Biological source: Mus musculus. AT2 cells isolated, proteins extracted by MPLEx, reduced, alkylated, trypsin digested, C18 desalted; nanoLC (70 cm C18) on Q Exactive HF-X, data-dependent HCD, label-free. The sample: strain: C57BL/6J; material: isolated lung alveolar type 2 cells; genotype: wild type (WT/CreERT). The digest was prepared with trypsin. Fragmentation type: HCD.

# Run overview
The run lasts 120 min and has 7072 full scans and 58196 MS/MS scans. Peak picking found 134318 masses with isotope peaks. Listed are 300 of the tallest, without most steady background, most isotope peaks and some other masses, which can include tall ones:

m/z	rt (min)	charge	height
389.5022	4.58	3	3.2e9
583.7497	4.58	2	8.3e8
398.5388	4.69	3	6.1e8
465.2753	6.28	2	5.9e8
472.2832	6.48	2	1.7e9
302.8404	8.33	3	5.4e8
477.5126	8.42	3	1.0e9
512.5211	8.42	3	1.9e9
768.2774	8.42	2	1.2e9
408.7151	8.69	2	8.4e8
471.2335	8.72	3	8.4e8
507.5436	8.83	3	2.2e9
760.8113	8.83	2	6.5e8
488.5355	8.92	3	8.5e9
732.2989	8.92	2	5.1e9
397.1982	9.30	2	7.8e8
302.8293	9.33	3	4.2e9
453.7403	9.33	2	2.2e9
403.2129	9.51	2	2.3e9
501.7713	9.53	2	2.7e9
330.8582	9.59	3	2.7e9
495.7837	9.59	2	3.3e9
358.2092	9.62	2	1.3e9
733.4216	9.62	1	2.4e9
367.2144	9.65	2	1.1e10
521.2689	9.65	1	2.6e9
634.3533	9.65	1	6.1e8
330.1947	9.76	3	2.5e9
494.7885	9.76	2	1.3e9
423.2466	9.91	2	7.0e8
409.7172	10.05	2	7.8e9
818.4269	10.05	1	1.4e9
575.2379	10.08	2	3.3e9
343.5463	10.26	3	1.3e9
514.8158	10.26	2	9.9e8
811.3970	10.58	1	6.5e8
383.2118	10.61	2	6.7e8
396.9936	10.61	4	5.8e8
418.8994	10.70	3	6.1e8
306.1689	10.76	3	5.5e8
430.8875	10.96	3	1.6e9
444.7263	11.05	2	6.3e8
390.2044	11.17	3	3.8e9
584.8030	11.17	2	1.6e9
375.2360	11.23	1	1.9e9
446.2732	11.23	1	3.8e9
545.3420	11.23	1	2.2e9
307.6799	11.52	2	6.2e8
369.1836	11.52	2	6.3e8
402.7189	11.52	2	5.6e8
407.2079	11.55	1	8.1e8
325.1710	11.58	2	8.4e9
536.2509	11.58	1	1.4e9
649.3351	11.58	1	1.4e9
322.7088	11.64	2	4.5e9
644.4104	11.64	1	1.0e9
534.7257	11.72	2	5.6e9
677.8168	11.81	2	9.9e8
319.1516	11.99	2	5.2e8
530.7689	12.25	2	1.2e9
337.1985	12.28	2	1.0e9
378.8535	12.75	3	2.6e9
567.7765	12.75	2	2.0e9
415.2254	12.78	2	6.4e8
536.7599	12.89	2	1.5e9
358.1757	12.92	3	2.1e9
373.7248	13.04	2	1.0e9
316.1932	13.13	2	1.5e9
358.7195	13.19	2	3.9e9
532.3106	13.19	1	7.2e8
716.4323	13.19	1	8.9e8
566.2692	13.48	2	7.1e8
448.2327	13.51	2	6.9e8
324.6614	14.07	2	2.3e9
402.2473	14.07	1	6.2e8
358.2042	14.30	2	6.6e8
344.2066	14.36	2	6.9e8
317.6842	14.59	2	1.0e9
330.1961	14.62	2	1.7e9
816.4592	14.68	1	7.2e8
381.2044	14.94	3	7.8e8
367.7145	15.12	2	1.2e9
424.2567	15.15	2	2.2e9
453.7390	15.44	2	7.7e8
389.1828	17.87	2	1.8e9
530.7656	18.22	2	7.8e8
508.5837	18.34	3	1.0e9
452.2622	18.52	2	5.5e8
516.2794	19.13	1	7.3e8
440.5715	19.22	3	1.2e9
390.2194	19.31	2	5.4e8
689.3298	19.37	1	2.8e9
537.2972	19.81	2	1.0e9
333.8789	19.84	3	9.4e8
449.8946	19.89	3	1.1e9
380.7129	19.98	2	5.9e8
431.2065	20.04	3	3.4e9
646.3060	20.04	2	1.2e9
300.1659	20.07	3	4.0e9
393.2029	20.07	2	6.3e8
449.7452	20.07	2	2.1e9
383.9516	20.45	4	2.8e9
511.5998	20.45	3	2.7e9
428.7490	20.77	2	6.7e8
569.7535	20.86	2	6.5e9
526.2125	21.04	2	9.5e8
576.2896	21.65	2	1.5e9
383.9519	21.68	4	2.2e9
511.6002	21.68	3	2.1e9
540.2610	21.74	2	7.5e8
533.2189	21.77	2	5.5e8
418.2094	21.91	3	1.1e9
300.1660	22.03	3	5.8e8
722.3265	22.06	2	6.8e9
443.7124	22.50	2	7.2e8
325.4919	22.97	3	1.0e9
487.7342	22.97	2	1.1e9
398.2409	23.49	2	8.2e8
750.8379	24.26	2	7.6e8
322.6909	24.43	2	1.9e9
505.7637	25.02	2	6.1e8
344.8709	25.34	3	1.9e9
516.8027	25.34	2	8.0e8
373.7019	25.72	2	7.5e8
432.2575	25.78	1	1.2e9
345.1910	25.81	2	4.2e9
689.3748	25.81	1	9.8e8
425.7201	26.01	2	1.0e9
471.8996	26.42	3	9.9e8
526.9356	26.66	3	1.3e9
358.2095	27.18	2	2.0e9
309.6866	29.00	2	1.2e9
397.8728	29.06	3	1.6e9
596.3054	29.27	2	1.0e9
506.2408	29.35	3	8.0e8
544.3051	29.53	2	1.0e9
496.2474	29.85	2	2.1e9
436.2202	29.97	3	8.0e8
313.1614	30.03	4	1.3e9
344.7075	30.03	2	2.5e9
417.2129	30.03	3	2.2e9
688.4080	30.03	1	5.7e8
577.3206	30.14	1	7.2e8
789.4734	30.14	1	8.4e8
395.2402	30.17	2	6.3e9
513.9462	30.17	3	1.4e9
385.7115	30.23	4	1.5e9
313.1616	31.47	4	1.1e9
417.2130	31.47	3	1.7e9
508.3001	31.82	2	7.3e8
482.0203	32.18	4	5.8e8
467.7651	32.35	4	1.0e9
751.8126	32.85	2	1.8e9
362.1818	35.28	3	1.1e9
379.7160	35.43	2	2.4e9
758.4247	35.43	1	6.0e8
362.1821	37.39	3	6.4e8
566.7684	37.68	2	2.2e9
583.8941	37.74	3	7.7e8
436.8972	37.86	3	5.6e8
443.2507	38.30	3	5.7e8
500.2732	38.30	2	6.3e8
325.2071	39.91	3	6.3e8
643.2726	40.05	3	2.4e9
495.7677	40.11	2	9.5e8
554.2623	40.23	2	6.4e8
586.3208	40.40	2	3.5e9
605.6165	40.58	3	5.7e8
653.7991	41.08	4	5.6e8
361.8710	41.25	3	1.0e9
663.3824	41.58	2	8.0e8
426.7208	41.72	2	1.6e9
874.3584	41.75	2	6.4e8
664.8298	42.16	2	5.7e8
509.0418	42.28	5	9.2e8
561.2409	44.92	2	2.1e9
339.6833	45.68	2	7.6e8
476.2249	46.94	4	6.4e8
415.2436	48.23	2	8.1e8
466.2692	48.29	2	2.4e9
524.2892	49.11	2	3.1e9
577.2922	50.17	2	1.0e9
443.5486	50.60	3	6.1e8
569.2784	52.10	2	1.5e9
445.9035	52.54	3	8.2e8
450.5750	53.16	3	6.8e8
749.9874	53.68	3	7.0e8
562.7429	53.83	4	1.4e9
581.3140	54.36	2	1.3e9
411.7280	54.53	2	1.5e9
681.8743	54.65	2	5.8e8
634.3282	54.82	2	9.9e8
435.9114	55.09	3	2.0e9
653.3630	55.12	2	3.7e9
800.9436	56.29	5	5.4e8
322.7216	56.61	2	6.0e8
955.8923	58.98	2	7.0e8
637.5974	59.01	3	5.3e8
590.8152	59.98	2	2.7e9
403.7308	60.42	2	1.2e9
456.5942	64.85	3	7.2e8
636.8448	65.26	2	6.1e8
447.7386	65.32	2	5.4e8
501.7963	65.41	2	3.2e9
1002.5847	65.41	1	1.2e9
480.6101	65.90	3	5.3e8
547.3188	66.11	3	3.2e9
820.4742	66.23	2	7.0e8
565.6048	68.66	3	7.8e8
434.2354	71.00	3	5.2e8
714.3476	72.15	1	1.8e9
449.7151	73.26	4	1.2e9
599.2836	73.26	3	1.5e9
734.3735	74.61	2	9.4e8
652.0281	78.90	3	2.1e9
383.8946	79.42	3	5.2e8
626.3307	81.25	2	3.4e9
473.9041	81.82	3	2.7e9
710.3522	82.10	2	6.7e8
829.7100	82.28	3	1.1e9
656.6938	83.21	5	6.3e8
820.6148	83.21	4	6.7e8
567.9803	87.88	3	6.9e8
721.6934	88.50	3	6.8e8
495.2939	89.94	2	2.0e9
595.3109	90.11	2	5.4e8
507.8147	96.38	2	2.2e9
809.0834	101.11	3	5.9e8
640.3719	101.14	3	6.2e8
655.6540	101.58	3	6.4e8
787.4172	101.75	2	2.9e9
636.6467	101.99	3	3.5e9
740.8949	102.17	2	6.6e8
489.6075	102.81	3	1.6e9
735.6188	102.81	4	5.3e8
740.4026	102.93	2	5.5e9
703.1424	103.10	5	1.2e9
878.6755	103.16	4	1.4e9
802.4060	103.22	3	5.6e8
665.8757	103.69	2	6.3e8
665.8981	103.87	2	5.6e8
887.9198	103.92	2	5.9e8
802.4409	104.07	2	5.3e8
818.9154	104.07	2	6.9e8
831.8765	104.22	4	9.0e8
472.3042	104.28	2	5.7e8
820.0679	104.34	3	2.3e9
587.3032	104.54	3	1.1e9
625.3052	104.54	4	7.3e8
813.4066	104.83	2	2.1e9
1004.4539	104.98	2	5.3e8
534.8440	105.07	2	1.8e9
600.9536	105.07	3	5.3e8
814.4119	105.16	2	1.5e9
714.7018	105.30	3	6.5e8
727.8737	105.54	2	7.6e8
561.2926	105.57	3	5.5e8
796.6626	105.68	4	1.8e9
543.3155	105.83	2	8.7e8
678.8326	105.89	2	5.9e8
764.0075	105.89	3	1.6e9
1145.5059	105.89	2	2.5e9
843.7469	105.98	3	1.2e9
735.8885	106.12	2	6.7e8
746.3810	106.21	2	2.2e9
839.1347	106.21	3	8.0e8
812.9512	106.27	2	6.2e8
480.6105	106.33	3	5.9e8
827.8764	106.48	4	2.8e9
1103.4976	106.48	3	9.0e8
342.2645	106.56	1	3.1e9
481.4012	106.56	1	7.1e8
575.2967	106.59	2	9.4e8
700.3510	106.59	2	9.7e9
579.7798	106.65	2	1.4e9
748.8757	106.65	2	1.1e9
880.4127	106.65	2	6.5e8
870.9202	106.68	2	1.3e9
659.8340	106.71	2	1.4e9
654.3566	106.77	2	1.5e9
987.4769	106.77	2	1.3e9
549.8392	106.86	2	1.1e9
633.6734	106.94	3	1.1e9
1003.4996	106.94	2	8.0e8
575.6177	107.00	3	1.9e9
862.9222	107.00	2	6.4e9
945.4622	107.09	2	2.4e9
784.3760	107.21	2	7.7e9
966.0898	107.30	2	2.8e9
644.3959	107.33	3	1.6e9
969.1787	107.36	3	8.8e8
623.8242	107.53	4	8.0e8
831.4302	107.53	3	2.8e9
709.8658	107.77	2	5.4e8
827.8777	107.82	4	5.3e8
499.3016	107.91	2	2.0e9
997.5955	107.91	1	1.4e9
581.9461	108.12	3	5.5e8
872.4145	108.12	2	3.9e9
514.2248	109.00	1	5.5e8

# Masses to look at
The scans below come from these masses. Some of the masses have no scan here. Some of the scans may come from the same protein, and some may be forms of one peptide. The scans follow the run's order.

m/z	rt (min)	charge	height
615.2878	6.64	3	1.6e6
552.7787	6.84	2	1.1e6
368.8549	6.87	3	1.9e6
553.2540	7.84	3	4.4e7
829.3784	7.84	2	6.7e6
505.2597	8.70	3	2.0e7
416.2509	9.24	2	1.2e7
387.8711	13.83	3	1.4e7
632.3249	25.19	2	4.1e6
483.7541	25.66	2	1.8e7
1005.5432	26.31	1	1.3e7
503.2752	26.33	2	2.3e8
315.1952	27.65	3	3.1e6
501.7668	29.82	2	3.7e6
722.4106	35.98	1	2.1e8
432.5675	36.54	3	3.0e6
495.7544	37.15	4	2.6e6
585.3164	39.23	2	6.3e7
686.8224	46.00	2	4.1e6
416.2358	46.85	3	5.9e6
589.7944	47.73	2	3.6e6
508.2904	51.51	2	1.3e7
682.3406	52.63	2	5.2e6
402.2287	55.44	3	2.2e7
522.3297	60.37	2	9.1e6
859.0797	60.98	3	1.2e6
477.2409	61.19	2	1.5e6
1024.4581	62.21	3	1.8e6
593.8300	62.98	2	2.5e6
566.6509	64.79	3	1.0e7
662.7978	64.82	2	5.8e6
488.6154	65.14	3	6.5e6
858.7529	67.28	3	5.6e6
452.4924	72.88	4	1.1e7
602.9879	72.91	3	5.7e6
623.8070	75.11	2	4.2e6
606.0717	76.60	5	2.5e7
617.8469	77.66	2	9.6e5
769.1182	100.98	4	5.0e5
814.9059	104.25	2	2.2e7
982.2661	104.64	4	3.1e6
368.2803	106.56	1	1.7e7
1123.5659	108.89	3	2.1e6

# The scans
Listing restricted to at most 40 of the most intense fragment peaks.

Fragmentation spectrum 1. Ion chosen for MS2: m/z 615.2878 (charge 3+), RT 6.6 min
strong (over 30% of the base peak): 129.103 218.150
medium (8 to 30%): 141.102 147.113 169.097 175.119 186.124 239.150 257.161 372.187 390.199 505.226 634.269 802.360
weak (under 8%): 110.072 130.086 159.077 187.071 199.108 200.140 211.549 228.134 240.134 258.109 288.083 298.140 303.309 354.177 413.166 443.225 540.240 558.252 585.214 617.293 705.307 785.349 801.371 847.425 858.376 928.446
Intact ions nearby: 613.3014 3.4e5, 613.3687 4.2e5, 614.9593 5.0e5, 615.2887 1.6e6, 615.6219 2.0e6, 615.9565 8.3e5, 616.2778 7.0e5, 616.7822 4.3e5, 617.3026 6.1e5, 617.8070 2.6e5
Peptide candidates:
  GKADAGKDANNPAEN(deam)GDAK [0.99]
Peak identities:
129.103 y1-H2O
218.150 y2
186.124 b2
802.360 y8
505.226 y5
390.199 y4
169.097 b2-NH3
147.113 y1
257.161 b3
372.187 b4
239.150 b3-H2O
634.269 y6
187.071 int. AD
585.214 int. PAEN(deam)GD
705.307 y7
130.086 y1-NH3
159.077 int. AD-CO
298.140 int. PAE
288.083 int. N(deam)GD
443.225 b5
200.140 y2-H2O
928.446 b10
354.177 b4-H2O
258.109 int. ADA
413.166 int. PAEN(deam)
785.349 y16-H2O++
240.134 b3-NH3

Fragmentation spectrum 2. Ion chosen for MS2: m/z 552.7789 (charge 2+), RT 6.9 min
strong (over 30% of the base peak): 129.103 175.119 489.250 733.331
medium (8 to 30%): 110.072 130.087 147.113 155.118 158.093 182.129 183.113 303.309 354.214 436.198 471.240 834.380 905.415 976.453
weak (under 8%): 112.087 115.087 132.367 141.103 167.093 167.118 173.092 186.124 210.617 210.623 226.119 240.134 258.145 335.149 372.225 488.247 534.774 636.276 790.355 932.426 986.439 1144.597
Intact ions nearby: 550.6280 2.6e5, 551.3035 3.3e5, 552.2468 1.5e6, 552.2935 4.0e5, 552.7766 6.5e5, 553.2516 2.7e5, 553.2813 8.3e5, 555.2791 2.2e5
Peptide candidates:
  KAATPAETC(cam)R [0.99]
Peak identities:
733.331 y6
175.119 y1
976.453 y9
905.415 y8
436.198 y3
834.380 y7
182.129 b2-H2O
158.093 y1-NH3
354.214 b4-H2O
183.113 b2-NH3
636.276 y5
335.149 y2
112.087 imm(R-NH3)
372.225 b4

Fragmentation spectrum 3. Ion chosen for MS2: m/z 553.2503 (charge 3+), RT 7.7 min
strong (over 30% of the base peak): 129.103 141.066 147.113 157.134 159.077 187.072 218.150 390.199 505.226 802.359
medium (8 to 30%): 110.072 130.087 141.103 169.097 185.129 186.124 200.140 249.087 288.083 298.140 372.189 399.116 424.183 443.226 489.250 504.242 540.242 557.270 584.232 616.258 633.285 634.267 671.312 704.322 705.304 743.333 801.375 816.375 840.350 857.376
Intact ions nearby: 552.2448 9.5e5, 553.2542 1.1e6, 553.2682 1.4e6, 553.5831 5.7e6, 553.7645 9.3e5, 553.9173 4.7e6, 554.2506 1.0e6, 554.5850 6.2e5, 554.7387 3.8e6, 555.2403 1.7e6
Relative to scan 1, this peptide measures about 186.11 Da lighter. Recurring here: scan 1's y1, y2 and y4.
Peptide candidates:
  ADAGKDANNPAENGDAK [0.90]
Peak identities:
129.103 y1-H2O
218.150 y2
187.072 b2
390.199 y4
147.113 y1
159.077 a2
857.376 b9
801.375 y8
130.087 y1-NH3
616.258 y6-NH3
141.103 int. PA-CO
169.097 int. PA
372.189 y4-H2O
743.333 b8
840.350 b9-NH3
633.285 y6
704.322 y7
186.124 int. GK
298.140 int. PAE
200.140 y2-H2O
443.226 b5
540.242 b6-H2O
504.242 y5
584.232 int. PAENGD

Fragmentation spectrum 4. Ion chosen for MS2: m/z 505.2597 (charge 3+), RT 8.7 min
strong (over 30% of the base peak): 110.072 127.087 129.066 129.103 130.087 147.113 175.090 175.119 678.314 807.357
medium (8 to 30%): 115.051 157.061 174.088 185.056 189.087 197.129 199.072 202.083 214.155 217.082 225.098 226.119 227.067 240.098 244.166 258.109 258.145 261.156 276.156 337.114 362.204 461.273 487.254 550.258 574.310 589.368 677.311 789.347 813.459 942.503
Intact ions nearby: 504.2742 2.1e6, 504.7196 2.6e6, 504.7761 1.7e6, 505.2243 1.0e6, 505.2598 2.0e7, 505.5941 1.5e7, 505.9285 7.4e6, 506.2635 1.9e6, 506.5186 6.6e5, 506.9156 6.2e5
Peptide candidates:
  NSEQIESHKVTNK [0.99]
Peak identities:
129.103 y1-H2O
147.113 y1
110.072 imm(H)
130.087 y1-NH3
174.088 a2
461.273 y4
813.459 y7
942.503 y8
589.368 y5
362.204 y3
261.156 y2
202.083 b2
185.056 b2-NH3

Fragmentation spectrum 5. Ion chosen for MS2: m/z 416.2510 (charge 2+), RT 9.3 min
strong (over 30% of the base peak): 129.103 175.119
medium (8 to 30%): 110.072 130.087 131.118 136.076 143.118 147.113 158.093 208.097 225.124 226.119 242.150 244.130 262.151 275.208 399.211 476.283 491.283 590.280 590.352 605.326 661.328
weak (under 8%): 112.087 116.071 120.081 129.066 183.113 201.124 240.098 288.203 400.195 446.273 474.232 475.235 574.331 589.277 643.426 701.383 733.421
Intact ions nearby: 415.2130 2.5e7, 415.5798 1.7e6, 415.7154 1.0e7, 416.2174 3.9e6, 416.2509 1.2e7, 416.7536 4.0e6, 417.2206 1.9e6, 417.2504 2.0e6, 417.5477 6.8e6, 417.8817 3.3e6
Peptide candidates:
  LQVTDKK [0.98]
Peak identities:
129.103 y1-H2O
275.208 y2
242.150 b2
590.352 y5
147.113 y1
225.124 b2-NH3
130.087 y1-NH3
491.283 y4
701.383 y6-NH3

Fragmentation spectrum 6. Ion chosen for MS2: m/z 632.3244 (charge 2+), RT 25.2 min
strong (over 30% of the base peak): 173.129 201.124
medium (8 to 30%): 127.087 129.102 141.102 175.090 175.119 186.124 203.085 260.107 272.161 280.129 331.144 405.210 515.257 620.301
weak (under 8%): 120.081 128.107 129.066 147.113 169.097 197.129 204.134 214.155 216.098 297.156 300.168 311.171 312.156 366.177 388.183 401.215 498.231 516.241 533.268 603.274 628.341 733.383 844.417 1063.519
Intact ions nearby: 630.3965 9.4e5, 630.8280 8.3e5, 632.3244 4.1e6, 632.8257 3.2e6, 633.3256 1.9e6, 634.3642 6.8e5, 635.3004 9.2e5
Peptide candidates:
  TVAMQISQK(cam)NS [0.70]
  none of these [0.30]
Peak identities:
173.129 a2
201.124 b2
272.161 b3
405.210 y3
620.301 y5
331.144 int. AMQ
175.090 int. AM-CO
515.257 y4-H2O
260.107 int. MQ
203.085 int. AM
733.383 y6
533.268 y4
603.274 y5-NH3
844.417 y7-NH3
388.183 y3-NH3
216.098 int. SQ
516.241 y4-NH3
1063.519 y9
401.215 int. SQK(cam)
300.168 int. K(cam)N

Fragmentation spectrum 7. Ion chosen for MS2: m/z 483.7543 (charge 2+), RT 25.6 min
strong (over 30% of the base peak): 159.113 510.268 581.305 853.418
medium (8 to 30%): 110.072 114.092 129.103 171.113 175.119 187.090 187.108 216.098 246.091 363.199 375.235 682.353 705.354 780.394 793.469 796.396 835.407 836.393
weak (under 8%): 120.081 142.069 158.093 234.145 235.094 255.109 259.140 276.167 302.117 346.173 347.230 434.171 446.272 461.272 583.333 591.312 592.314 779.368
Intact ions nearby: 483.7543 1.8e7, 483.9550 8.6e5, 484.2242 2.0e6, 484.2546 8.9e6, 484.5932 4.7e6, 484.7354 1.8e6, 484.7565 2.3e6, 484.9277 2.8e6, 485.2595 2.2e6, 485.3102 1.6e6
Peptide candidates:
  IGNTAFSTR [0.99]
Peak identities:
853.418 y8
581.305 y5
510.268 y4
836.393 y8-NH3
175.119 y1
796.396 y7
682.353 y6
363.199 y3
216.098 int. NT
171.113 b2
835.407 y8-H2O
158.093 y1-NH3
120.081 imm(F)
346.173 y3-NH3
779.368 y7-NH3
276.167 y2
259.140 y2-NH3

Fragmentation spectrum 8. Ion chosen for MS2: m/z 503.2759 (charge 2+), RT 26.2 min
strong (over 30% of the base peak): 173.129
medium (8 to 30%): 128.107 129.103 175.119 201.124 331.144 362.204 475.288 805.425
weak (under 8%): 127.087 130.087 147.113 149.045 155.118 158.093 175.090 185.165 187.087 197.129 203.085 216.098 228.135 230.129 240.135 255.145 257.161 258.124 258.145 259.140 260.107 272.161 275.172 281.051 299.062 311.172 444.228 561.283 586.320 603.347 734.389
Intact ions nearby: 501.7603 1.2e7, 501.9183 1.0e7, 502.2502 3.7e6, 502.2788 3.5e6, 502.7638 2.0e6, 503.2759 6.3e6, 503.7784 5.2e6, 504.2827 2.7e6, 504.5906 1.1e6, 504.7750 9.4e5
Peptide candidates:
  TVAMQISQK [0.99]
Peak identities:
173.129 a2
805.425 y7
201.124 b2
362.204 y3
129.103 y1-H2O
331.144 int. AMQ
475.288 y4
147.113 y1
258.145 y2-NH3
216.098 int. SQ
734.389 y6
260.107 int. MQ
586.320 y5-NH3
175.090 int. AM-CO
272.161 b3
203.085 int. AM
603.347 y5
275.172 y2
130.087 y1-NH3
257.161 y2-H2O
444.228 int. AMQI

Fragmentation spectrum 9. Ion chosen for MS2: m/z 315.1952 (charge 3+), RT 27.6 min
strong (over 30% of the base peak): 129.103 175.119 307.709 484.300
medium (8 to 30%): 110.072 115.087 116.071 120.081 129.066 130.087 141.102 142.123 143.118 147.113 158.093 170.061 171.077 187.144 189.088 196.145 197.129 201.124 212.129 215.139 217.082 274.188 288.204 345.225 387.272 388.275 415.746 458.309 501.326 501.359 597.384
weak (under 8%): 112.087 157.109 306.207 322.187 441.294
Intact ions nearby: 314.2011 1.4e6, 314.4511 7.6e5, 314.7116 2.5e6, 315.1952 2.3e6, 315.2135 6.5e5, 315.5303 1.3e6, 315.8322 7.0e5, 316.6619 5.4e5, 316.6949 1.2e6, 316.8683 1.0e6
Peptide candidates:
  LTDIGIRR [0.99]
Peak identities:
175.119 y1
484.300 y4-NH3
307.709 y5++
197.129 b2-H2O
158.093 y1-NH3
217.082 int. TD
501.326 y4
187.144 a2
189.088 int. TD-CO
597.384 y5-NH3
415.746 y7++
215.139 b2
112.087 imm(R-NH3)
157.109 y1-H2O

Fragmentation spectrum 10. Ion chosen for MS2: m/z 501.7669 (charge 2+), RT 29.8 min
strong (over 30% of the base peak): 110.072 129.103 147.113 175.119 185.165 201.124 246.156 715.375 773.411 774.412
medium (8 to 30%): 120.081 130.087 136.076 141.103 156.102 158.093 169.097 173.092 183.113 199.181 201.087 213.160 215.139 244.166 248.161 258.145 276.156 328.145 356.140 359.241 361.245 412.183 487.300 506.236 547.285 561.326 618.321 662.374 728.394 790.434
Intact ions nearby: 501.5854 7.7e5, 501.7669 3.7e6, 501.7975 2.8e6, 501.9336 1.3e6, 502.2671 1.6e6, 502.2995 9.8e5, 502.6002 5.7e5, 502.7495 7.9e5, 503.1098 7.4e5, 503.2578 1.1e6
Peptide candidates:
  DIGTEAQIR [0.75]
  SSLPAVSDAR [0.15]
More than one sequence is compatible with the scan.
Peak identities (first sequence):
201.124 a2
175.119 y1
774.412 y7
258.145 a3
158.093 y1-NH3
487.300 y4
Probable second peptide in the scan: LVQTAELTK (2+, m/z 501.80): y1 147.113, b2 213.160, y2 248.161, y3 361.245, y5 561.326, y6 662.374, y7 790.434

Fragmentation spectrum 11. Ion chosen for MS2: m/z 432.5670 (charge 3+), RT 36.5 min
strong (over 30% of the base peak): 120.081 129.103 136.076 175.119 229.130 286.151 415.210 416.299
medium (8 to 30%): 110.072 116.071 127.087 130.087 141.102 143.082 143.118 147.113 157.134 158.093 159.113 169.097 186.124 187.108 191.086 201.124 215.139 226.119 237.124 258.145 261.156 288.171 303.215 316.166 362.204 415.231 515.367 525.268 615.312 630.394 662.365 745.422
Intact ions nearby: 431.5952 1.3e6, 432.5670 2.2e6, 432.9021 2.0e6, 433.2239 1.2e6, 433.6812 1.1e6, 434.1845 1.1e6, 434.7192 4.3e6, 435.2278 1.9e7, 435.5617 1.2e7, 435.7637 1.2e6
Peptide candidates:
  FK(cam)SMDDVIKR [0.35]
  (cam)-FKSMDDVIKR [0.35]
  none of these [0.30]
The fragments leave the site open.
Peak identities (first sequence):
175.119 y1
120.081 imm(F)
416.299 y3
158.093 y1-NH3
303.215 y2
745.422 y6
316.166 b2-NH3
515.367 y4
630.394 y5

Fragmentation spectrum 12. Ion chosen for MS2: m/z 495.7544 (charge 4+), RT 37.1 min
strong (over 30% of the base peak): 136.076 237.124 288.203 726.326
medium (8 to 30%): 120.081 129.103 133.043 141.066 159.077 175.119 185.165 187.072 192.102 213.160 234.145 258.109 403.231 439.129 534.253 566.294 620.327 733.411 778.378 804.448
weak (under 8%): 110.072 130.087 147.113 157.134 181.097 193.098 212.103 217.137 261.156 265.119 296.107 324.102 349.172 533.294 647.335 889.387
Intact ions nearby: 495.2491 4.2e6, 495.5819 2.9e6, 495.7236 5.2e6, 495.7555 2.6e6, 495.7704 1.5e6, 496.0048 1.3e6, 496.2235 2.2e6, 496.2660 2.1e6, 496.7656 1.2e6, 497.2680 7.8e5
Peptide candidates:
  KIENC(cam)NYAVELGKNEAK [0.60]
  GEAGSDVSLVDLGFQTDLR picked at isotope +1 [0.10]
  none of these [0.30]
More than one sequence is compatible with the scan.
Peak identities (first sequence):
136.076 imm(Y)
129.103 y1-H2O
133.043 imm(C(cam))
147.113 y1
130.087 y1-NH3

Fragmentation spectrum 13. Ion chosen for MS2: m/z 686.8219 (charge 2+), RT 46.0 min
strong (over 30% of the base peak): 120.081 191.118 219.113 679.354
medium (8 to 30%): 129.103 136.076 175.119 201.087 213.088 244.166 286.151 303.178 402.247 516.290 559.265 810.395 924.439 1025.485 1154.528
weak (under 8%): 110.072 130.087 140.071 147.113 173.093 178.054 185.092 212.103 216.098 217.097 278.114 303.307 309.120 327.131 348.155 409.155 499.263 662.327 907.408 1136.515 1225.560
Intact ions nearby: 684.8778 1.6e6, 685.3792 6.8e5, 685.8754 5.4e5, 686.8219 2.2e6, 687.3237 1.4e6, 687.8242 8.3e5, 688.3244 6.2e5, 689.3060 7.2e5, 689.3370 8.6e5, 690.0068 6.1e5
Peptide candidates:
  FAETNMYNVQR [0.99]
Peak identities:
120.081 imm(F)
191.118 a2
219.113 b2
679.354 y5
1025.485 y8
175.119 y1
924.439 y7
810.395 y6
1154.528 y9
516.290 y4
136.076 imm(Y)
402.247 y3
201.087 int. AE
303.178 y2
286.151 y2-NH3
216.098 int. TN
1225.560 y10
278.114 int. YN
907.408 y7-NH3
499.263 y4-NH3
1136.515 y9-H2O
348.155 b3
409.155 int. NMY
662.327 y5-NH3
173.093 int. AE-CO

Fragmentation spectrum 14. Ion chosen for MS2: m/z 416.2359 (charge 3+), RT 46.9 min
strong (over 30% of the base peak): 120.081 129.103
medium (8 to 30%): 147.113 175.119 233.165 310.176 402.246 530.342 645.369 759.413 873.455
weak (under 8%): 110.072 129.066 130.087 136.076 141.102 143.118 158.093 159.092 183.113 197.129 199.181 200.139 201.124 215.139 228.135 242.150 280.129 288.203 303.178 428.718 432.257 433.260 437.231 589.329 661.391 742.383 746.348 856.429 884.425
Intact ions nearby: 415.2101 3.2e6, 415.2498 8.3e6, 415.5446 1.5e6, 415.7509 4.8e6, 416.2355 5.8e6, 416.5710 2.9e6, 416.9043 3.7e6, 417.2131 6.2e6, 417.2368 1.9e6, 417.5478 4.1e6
Peptide candidates:
  FLLNNDKNIR [0.99]
Peak identities:
120.081 imm(F)
175.119 y1
233.165 a2
530.342 y4
402.246 y3
873.455 y7
759.413 y6
645.369 y5
856.429 y7-NH3
228.135 int. LN
437.231 y7++
288.203 y2
158.093 y1-NH3
200.139 int. LN-CO
428.718 y7-NH3++
742.383 y6-NH3

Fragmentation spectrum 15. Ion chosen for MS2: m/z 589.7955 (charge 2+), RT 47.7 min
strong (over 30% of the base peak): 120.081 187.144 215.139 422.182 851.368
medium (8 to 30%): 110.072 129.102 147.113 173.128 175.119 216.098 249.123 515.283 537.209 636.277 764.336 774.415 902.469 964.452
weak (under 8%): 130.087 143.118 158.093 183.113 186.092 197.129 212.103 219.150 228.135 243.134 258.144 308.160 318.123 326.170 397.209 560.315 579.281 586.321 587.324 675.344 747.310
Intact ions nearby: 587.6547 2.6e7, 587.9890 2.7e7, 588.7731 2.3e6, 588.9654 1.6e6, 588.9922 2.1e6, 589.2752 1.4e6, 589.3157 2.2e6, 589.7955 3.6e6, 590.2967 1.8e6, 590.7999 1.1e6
Peptide candidates:
  TLISQVDSC(cam)R [0.99]
Peak identities:
187.144 a2
851.368 y7
215.139 b2
422.182 y3
964.452 y8
636.277 y5
175.119 y1
537.209 y4
764.336 y6
216.098 int. SQ
158.093 y1-NH3
197.129 b2-H2O
318.123 y2-NH3
747.310 y6-NH3
228.135 int. QV

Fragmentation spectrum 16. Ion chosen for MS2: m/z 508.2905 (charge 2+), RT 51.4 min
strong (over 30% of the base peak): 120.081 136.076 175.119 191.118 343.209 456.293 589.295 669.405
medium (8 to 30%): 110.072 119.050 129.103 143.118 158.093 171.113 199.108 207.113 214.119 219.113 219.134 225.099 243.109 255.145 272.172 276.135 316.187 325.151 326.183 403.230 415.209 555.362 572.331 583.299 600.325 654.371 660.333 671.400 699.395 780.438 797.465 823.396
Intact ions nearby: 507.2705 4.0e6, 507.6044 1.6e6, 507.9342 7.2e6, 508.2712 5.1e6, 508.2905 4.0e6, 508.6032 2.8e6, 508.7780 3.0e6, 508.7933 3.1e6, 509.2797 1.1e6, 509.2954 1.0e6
Peptide candidates:
  AFQNVIAPR [0.99]
Peak identities:
120.081 imm(F)
456.293 y4
175.119 y1
669.405 y6
191.118 a2
343.209 y3
255.145 y2-NH3
797.465 y7
555.362 y5
272.172 y2
780.438 y7-NH3
158.093 y1-NH3
219.113 b2
243.109 int. QN
326.183 y3-NH3
214.119 int. NV
Probable second peptide in the scan: QFRPAVYAGEVER (3+, m/z 507.93): b2 276.135, y3 403.230, y5 589.295, b5 600.325, y6 660.333, b6 699.395, y7 823.396

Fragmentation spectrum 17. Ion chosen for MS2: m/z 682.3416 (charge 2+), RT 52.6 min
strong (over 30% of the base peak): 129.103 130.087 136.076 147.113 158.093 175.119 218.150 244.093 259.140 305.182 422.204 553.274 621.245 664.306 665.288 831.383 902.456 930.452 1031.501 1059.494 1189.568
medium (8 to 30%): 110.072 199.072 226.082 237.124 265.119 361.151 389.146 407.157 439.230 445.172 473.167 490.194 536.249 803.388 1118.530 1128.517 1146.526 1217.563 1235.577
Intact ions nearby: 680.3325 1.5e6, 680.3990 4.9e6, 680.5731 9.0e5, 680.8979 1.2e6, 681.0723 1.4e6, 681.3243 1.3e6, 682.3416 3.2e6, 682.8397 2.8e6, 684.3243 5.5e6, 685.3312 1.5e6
Peptide candidates: unassigned

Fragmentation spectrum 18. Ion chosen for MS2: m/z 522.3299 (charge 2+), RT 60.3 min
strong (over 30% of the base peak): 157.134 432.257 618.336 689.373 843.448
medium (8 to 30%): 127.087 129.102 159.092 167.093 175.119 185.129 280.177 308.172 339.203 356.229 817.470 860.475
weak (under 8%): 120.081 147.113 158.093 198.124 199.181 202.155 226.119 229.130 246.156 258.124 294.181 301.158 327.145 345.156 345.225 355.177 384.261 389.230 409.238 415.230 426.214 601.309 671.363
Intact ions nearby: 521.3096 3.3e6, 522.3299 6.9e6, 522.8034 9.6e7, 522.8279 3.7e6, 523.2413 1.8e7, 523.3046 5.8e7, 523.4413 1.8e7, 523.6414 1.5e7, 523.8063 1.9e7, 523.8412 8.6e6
Peptide candidates:
  ILLTNIQTK [0.50]
  KKQEALVAR picked at isotope +1 [0.05]
  none of these [0.45]
More than one sequence is compatible with the scan.
Peak identities (first sequence):
817.470 y7
129.102 y1-H2O
199.181 a2
409.238 y7++
147.113 y1

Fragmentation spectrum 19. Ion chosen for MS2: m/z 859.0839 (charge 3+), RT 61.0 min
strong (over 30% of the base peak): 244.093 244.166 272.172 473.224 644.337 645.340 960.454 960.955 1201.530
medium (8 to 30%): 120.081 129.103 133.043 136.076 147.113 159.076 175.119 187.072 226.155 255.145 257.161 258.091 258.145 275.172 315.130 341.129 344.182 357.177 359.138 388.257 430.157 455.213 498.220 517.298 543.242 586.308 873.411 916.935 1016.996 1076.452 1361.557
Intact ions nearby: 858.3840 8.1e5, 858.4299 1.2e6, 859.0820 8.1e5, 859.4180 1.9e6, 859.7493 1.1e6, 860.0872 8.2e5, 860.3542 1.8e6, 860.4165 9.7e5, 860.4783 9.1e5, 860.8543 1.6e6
Peptide candidates:
  GEQDLISN(deam)GQQVLVC(cam)NQEGSSRR [0.65]
  GEQDLISNGQ(deam)QVLVC(cam)NQEGSSRR [0.05]
  GEQDLISNGQQ(deam)VLVC(cam)NQEGSSRR [0.05]
  none of these [0.25]
The fragments leave the site open.
Peak identities (first sequence):
960.955 y17++ isotope
960.454 y17++
187.072 b2
175.119 y1
430.157 b4
1016.996 y18++
543.242 b5
133.043 imm(C(cam))
315.130 b3
916.935 y16++
1076.452 y9-NH3
159.076 a2

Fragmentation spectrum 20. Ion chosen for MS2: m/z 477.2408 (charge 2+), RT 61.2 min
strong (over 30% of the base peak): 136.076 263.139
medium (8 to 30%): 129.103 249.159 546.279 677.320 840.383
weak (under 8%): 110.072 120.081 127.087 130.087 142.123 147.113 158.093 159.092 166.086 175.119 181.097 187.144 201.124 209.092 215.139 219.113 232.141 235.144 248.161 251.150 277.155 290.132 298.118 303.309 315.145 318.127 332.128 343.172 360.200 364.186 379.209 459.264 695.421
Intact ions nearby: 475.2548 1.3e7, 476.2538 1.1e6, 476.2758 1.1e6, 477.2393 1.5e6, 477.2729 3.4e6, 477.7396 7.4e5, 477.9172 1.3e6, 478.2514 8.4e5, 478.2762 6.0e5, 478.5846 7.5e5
Peptide candidates:
  IYMWQGR [0.99]
Peak identities:
136.076 imm(Y)
677.320 y5
546.279 y4
249.159 a2
840.383 y6
175.119 y1
159.092 imm(W)
158.093 y1-NH3
277.155 b2
343.172 y3-NH3
360.200 y3
232.141 y2

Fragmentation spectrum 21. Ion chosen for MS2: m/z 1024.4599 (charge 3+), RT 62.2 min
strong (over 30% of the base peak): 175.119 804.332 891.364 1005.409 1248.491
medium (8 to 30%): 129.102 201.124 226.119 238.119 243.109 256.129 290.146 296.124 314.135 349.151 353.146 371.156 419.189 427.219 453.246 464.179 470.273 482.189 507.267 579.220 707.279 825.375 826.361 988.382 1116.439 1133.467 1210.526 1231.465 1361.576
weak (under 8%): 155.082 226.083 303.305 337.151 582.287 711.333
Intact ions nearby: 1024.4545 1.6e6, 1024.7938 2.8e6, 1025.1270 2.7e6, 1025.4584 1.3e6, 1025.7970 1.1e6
Peptide candidates:
  QNKVEEDGPTEGPTDILDQNSPQC(cam)EDR [0.99]
Peak identities:
804.332 y6
891.364 y7
1248.491 y10
175.119 y1
1005.409 y8
1361.576 y11
579.220 y4
1133.467 y9
1116.439 y9-NH3
371.156 int. DGPT
314.135 int. PTD
290.146 y2
256.129 int. GPT
453.246 b4-NH3
296.124 int. PTD-H2O
1210.526 b11-NH3
419.189 y3
825.375 b7-H2O
707.279 y5
988.382 y8-NH3
826.361 b7-NH3
226.119 int. PQ
1231.465 y10-NH3
238.119 int. GPT-H2O
427.219 int. PTDI
470.273 b4
243.109 b2
582.287 b5-NH3
155.082 int. GP
711.333 b6-NH3
226.083 b2-NH3

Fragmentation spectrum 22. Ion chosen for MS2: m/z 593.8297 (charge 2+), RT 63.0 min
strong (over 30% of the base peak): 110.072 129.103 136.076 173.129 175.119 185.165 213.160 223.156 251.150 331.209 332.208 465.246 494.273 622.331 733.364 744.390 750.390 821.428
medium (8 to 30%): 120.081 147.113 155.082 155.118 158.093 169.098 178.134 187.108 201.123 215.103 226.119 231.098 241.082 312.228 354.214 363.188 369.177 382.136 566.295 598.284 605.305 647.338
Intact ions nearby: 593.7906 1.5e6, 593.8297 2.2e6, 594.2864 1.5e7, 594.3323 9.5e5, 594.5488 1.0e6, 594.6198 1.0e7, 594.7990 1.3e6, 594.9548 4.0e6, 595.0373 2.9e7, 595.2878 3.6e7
Peptide candidates:
  IVVMPGGGITDK [0.99]
Peak identities:
213.160 b2
185.165 a2
744.390 y8
129.103 y1-H2O
363.188 y3
147.113 y1
312.228 b3
647.338 y7

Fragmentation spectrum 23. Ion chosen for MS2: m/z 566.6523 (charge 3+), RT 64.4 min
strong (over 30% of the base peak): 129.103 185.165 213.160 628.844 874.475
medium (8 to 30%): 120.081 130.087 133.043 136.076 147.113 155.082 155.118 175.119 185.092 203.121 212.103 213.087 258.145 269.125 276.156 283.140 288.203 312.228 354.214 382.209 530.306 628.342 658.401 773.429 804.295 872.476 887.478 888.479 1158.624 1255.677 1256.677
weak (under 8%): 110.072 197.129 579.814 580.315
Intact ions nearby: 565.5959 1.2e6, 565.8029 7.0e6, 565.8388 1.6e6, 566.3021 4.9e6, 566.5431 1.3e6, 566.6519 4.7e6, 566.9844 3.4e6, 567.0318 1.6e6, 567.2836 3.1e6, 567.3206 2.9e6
Against scan 22, this peptide measures about 511.29 Da heavier. Recurring here: scan 22's b2 and b3. Moved by the same mass: scan 22's y1 to 658.401 (y5 here), y3 to 874.475 (y7 here), y7 to 1158.624 (y11 here), y8 to 1255.677 (y12 here).
Peptide candidates:
  IVVMPGGGITDKNLQR [0.99]
Peak identities:
185.165 a2
213.160 b2
874.475 y7
628.844 y12++ isotope
658.401 y5
628.342 y12++
269.125 int. PGGG
175.119 y1
212.103 int. PGG
1158.624 y11
773.429 y6
312.228 b3
530.306 y4
1256.677 y12 isotope
1255.677 y12
382.209 int. PGGGI
580.315 y11++ isotope
579.814 y11++

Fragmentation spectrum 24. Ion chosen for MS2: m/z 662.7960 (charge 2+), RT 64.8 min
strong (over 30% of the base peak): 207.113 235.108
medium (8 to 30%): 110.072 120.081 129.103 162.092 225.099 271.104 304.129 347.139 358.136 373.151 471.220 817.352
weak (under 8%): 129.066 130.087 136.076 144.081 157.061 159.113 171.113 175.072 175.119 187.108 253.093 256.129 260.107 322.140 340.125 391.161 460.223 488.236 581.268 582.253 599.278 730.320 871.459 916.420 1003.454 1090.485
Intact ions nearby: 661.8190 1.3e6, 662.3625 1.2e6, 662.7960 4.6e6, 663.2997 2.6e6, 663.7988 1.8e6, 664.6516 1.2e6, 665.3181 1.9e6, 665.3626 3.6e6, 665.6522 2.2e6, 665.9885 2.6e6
Peptide candidates:
  SFSSVSMQLSHD [0.99]
Peak identities:
207.113 a2
235.108 b2
271.104 y2
120.081 imm(F)
358.136 y3
817.352 y7
110.072 imm(H)
225.099 int. SH
471.220 y4
304.129 b3-H2O
347.139 int. SMQ
1090.485 y10
582.253 y5-NH3
730.320 y6
253.093 y2-H2O
391.161 b4-H2O
322.140 b3
460.223 int. SMQL
340.125 y3-H2O
1003.454 y9
599.278 y5
159.113 int. SV-CO
916.420 y8
187.108 int. SV
260.107 int. MQ
581.268 y5-H2O
157.061 int. SS-H2O
175.072 int. SS

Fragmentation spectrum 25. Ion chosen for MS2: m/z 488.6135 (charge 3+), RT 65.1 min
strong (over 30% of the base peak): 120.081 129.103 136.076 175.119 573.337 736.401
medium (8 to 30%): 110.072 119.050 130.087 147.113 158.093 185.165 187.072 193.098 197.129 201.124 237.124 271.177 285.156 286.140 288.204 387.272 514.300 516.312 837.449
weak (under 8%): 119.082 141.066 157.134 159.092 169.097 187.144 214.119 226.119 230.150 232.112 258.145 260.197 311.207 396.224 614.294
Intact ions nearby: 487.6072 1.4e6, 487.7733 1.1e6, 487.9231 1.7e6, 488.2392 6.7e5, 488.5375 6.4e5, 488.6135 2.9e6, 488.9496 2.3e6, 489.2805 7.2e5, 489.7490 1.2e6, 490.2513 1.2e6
Peptide candidates:
  TKVNALTYGEVLR [0.99]
Peak identities:
136.076 imm(Y)
573.337 y5
175.119 y1
736.401 y6
837.449 y7
387.272 y3
514.300 b5
286.140 int. GEV
288.204 y2
271.177 y2-NH3
516.312 y4
158.093 y1-NH3
187.072 int. GE
285.156 int. VNA
230.150 b2
214.119 int. VN
311.207 b3-H2O

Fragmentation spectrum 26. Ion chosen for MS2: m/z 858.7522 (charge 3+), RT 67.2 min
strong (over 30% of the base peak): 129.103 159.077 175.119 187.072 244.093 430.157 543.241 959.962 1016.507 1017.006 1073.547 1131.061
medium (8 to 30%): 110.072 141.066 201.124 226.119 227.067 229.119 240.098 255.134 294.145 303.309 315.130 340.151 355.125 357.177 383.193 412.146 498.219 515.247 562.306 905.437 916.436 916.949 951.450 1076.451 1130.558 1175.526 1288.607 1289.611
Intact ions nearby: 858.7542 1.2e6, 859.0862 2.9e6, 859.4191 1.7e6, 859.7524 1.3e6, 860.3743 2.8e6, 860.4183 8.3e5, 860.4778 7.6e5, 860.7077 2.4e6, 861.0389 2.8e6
Peptide candidates:
  GEQDLISNGQQVLVC(cam)NQEGSSRR [0.90]
Peak identities:
959.962 y17++
1017.006 y18++ isotope
244.093 int. QD
1016.507 y18++
187.072 b2
175.119 y1
430.157 b4
159.077 a2
543.241 b5
1131.061 y20++ isotope
1076.451 y9-NH3
357.177 int. QDL
562.306 y5
1175.526 y10-NH3
515.247 a5
201.124 int. IS
315.130 b3
951.450 y17-NH3++
1289.611 y11-NH3 isotope
1288.607 y11-NH3
229.119 int. DL
412.146 b4-H2O
1130.558 y20++

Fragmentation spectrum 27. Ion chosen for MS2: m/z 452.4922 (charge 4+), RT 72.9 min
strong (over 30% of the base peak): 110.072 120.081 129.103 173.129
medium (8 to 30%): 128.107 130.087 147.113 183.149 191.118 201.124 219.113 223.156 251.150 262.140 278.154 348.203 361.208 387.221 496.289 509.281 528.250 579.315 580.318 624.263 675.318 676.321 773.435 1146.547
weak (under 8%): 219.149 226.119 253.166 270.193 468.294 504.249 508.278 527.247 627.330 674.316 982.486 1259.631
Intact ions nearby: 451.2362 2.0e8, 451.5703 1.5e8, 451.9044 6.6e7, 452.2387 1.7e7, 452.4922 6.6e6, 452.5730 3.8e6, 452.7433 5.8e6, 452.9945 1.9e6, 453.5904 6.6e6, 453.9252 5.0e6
Peptide candidates:
  TVPLHLEEDIRPEMK [0.99]
Peak identities:
173.129 a2
110.072 imm(H)
129.103 y1-H2O
147.113 y1
130.087 y1-NH3
496.289 int. IRPE
278.154 y2
387.221 y6++
201.124 b2
773.435 y6
348.203 int. PLH
1146.547 y9
1259.631 y10
504.249 y4

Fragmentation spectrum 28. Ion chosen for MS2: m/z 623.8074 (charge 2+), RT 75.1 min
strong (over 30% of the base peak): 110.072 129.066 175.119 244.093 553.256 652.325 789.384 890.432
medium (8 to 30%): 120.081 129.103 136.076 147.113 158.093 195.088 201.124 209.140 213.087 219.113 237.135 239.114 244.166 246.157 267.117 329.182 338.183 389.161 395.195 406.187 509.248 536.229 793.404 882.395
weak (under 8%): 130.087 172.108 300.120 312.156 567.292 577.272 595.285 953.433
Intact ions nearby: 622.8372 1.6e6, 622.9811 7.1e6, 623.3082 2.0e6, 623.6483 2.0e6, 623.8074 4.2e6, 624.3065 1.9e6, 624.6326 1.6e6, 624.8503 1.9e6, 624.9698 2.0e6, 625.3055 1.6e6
Peptide candidates:
  GADLTHVFC(cam)AR [0.99]
Peak identities:
553.256 y4
652.325 y5
789.384 y6
244.093 b3
890.432 y7
110.072 imm(H)
175.119 y1
129.066 b2
239.114 int. TH
209.140 int. HV-CO
395.195 y6++
237.135 int. HV
406.187 y3
389.161 y3-NH3
338.183 int. THV
158.093 y1-NH3
120.081 imm(F)
536.229 y4-NH3
246.157 y2
567.292 a6
595.285 b6
577.272 b6-H2O

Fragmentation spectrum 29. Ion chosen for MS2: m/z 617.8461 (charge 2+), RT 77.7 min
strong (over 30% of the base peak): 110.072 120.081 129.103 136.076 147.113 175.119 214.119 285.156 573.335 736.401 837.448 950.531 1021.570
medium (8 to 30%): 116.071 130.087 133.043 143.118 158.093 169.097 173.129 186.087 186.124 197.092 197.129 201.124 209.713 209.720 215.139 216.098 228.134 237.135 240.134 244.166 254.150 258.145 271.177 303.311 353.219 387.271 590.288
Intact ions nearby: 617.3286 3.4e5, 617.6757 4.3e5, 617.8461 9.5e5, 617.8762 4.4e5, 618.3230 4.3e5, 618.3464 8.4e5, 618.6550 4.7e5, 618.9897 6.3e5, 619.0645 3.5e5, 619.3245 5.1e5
Against scan 25, the neutral mass is about 229.14 Da lighter. Shared peaks include that scan's y1, y3, y5, y6 and y7. Moved by the same mass: that scan's b5 to 285.156 (b3 here).
Peptide candidates:
  VNALTYGEVLR [0.99]
Peak identities:
837.448 y7
214.119 b2
175.119 y1
285.156 b3
736.401 y6
136.076 imm(Y)
573.335 y5
1021.570 y9
950.531 y8
387.271 y3
158.093 y1-NH3
197.092 b2-NH3
186.124 a2
215.139 int. LT
197.129 int. LT-H2O
271.177 y2-NH3
186.087 int. NA

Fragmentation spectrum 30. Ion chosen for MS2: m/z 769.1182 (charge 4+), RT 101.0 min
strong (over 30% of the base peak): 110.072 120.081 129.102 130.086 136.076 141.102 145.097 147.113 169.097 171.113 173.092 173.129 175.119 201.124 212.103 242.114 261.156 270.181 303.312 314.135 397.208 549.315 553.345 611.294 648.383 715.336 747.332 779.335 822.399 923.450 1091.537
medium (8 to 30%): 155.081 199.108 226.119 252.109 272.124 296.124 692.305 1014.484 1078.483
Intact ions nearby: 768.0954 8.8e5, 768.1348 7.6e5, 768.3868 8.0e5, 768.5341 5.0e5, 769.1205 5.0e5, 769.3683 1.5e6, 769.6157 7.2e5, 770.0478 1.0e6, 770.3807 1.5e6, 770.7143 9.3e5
Peptide candidates:
  TASIDSNQEPYAHAAPESIPATFEDAVNK [0.60]
  none of these [0.40]
Peak identities:
120.081 imm(F)
136.076 imm(Y)
129.102 y1-H2O
1091.537 y10
923.450 y8
173.092 b2
110.072 imm(H)
130.086 y1-NH3
147.113 y1
611.294 int. PYAHAA
314.135 int. PES
145.097 a2
822.399 y7
261.156 y2
242.114 b3-H2O
296.124 int. PES-H2O
155.081 b2-H2O

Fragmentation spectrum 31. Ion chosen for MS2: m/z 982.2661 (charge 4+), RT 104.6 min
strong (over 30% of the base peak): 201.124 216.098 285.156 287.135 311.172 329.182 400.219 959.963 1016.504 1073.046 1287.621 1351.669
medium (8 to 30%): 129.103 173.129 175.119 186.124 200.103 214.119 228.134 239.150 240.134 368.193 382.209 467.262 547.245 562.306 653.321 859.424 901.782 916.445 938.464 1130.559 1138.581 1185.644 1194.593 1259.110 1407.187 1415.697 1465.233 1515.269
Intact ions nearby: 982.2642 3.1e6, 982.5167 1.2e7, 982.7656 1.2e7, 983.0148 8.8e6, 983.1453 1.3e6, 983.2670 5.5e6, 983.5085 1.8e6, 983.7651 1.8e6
Against scan 26, this peptide measures about 1351.80 Da heavier. The peaks in common include scan 26's y1, y5, y17++, y18++ and y20++.
Peptide candidates:
  LSQALGNITVVQKGEQDLISNGQQVLVC(cam)NQEGSSRR [0.99]
Peak identities:
1287.621 y23++
959.963 y17++
400.219 b4
1073.046 y19++
287.135 int. SQA
311.172 b3-H2O
1016.504 y18++
201.124 b2
216.098 int. SQ
285.156 int. LGN
1351.669 y24++
329.182 b3
173.129 a2
1465.233 y26++
228.134 int. NI
1130.559 y20++
1194.593 y21++
1415.697 y25++
547.245 y9++
1407.187 y25-NH3++
175.119 y1
562.306 y5
186.124 int. KG
653.321 y11++
1138.581 y31+++
1259.110 y22++
382.209 b4-H2O
916.445 y16++
200.103 int. QA
859.424 y15++

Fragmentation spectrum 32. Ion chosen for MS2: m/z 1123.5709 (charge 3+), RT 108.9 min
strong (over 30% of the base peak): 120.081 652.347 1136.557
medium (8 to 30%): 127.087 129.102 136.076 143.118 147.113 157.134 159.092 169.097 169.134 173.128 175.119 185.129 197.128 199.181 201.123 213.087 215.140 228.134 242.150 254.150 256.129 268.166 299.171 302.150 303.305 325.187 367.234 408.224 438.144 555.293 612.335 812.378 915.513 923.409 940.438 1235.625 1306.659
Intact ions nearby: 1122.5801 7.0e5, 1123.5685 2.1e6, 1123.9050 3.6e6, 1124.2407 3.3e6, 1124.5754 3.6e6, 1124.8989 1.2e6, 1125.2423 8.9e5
Peptide candidates:
  AIT(-h2o)VSSALQAGM(ox)VWVNC(cam)YLAVPVQC(cam)PFGGFK [0.15]
  AITVSS(-h2o)ALQAGM(ox)VWVNC(cam)YLAVPVQC(cam)PFGGFK [0.10]
  AITVS(-h2o)SALQAGM(ox)VWVNC(cam)YLAVPVQC(cam)PFGGFK [0.10]
  none of these [0.65]
The fragments leave the site open.
Peak identities (first sequence):
1136.557 y10
652.347 y6
120.081 imm(F)
136.076 imm(Y)
325.187 int. PVQ
169.134 int. IT(-h2o)-CO
159.092 imm(W)
812.378 y7
268.166 b3
129.102 y1-H2O
923.409 y8-NH3
197.128 int. IT(-h2o)
612.335 b7
147.113 y1
367.234 b4
185.129 b2
157.134 a2
555.293 y5
1235.625 y11
940.438 y8
1306.659 y12
408.224 y4
242.150 int. LQ
438.144 int. NC(cam)Y
302.150 int. PFG
228.134 int. VQ

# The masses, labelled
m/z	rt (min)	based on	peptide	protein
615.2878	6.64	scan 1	GKADAGKDANNPAEN(deam)GDAK	Hmgn2
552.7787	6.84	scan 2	KAATPAETC(cam)R	Lrrfip1
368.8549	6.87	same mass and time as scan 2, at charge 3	KAATPAETC(cam)R	Lrrfip1
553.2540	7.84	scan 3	ADAGKDANNPAENGDAK	Hmgn2
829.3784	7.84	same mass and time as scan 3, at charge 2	ADAGKDANNPAENGDAK	Hmgn2
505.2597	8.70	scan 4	NSEQIESHKVTNK	Lrrfip1
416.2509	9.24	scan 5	LQVTDKK	Lrrfip1
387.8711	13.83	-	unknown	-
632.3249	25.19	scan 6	TVAMQISQK(cam)NS (uncertain)	Aldh1a7, if the peptide is right
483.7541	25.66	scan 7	IGNTAFSTR	Ngly1
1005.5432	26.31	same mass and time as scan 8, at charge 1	TVAMQISQK	Aldh1a7
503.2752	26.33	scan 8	TVAMQISQK	Aldh1a7
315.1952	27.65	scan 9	LTDIGIRR	a variant or close relative of Acadl
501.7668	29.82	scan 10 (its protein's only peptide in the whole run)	DIGTEAQIR (uncertain)	Tex9, if the peptide is right (rests on one peptide)
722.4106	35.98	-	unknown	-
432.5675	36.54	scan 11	FK(cam)SMDDVIKR (only a guess)	Aldh1a7, if the peptide is right
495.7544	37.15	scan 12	KIENC(cam)NYAVELGKNEAK (uncertain)	Pls1, if the peptide is right
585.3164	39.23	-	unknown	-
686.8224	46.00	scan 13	FAETNMYNVQR	Vill
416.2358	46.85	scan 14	FLLNNDKNIR	Ap1g1 (or a close relative)
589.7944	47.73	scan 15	TLISQVDSC(cam)R	Ccdc141
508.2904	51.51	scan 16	AFQNVIAPR	Gns
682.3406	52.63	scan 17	unknown	-
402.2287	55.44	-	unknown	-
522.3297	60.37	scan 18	ILLTNIQTK (only a guess)	Coasy, if the peptide is right
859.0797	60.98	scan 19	GEQDLISN(deam)GQQVLVC(cam)NQEGSSRR (uncertain)	Naxd, if the peptide is right
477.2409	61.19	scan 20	IYMWQGR	Vill
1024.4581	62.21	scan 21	QNKVEEDGPTEGPTDILDQNSPQC(cam)EDR	Lrrfip1
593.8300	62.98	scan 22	IVVMPGGGITDK	Cutc
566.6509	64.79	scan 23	IVVMPGGGITDKNLQR	Cutc
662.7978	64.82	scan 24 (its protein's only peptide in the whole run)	SFSSVSMQLSHD	Cav2 (rests on one peptide)
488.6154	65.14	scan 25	TKVNALTYGEVLR	Elmo3
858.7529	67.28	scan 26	GEQDLISNGQQVLVC(cam)NQEGSSRR	Naxd
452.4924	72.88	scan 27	TVPLHLEEDIRPEMK	Scd1
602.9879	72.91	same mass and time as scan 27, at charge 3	TVPLHLEEDIRPEMK	Scd1
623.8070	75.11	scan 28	GADLTHVFC(cam)AR	Naxd
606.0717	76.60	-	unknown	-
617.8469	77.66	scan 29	VNALTYGEVLR	Elmo3
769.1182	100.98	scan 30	TASIDSNQEPYAHAAPESIPATFEDAVNK (uncertain)	Me2, if the peptide is right
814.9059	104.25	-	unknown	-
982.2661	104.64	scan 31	LSQALGNITVVQKGEQDLISNGQQVLVC(cam)NQEGSSRR	Naxd
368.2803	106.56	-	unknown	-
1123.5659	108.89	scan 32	AIT(-h2o)VSSALQAGM(ox)VWVNC(cam)YLAVPVQC(cam)PFGGFK (only a guess)	Aldh1a7, if the peptide is right

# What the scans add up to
- Scans 1 and 3: 2 peptides of Non-histone chromosomal protein HMG-17 (Hmgn2, P09602). These scans cover residues 58-76 of its 90 residues.
- Scans 2, 4, 5 and 21: 4 peptides of Leucine-rich repeat flightless-interacting protein 1 (Lrrfip1, Q3UZ39). These scans cover residues 328-340, 563-572, 594-600 and 629-655 of its 729 residues.
- Scans 13 and 20: 2 peptides of Villin-like protein (Vill, Q91YD6). These scans cover residues 128-138 and 294-300 of its 859 residues.
- Scans 22 and 23: 2 peptides of Copper homeostasis protein cutC homolog (Cutc, Q9D8X1). These scans cover residues 195-210 of its 272 residues.
- Scans 25 and 29: 2 peptides of Engulfment and cell motility protein 3 (Elmo3, Q8BYZ7). These scans cover residues 491-503 of its 720 residues.
- Scans 26, 28 and 31: 3 peptides of ATP-dependent (S)-NAD(P)H-hydrate dehydratase (Naxd, Q9CZ42). These scans cover residues 96-106 and 230-265 of its 343 residues. Scan 19 may belong here too.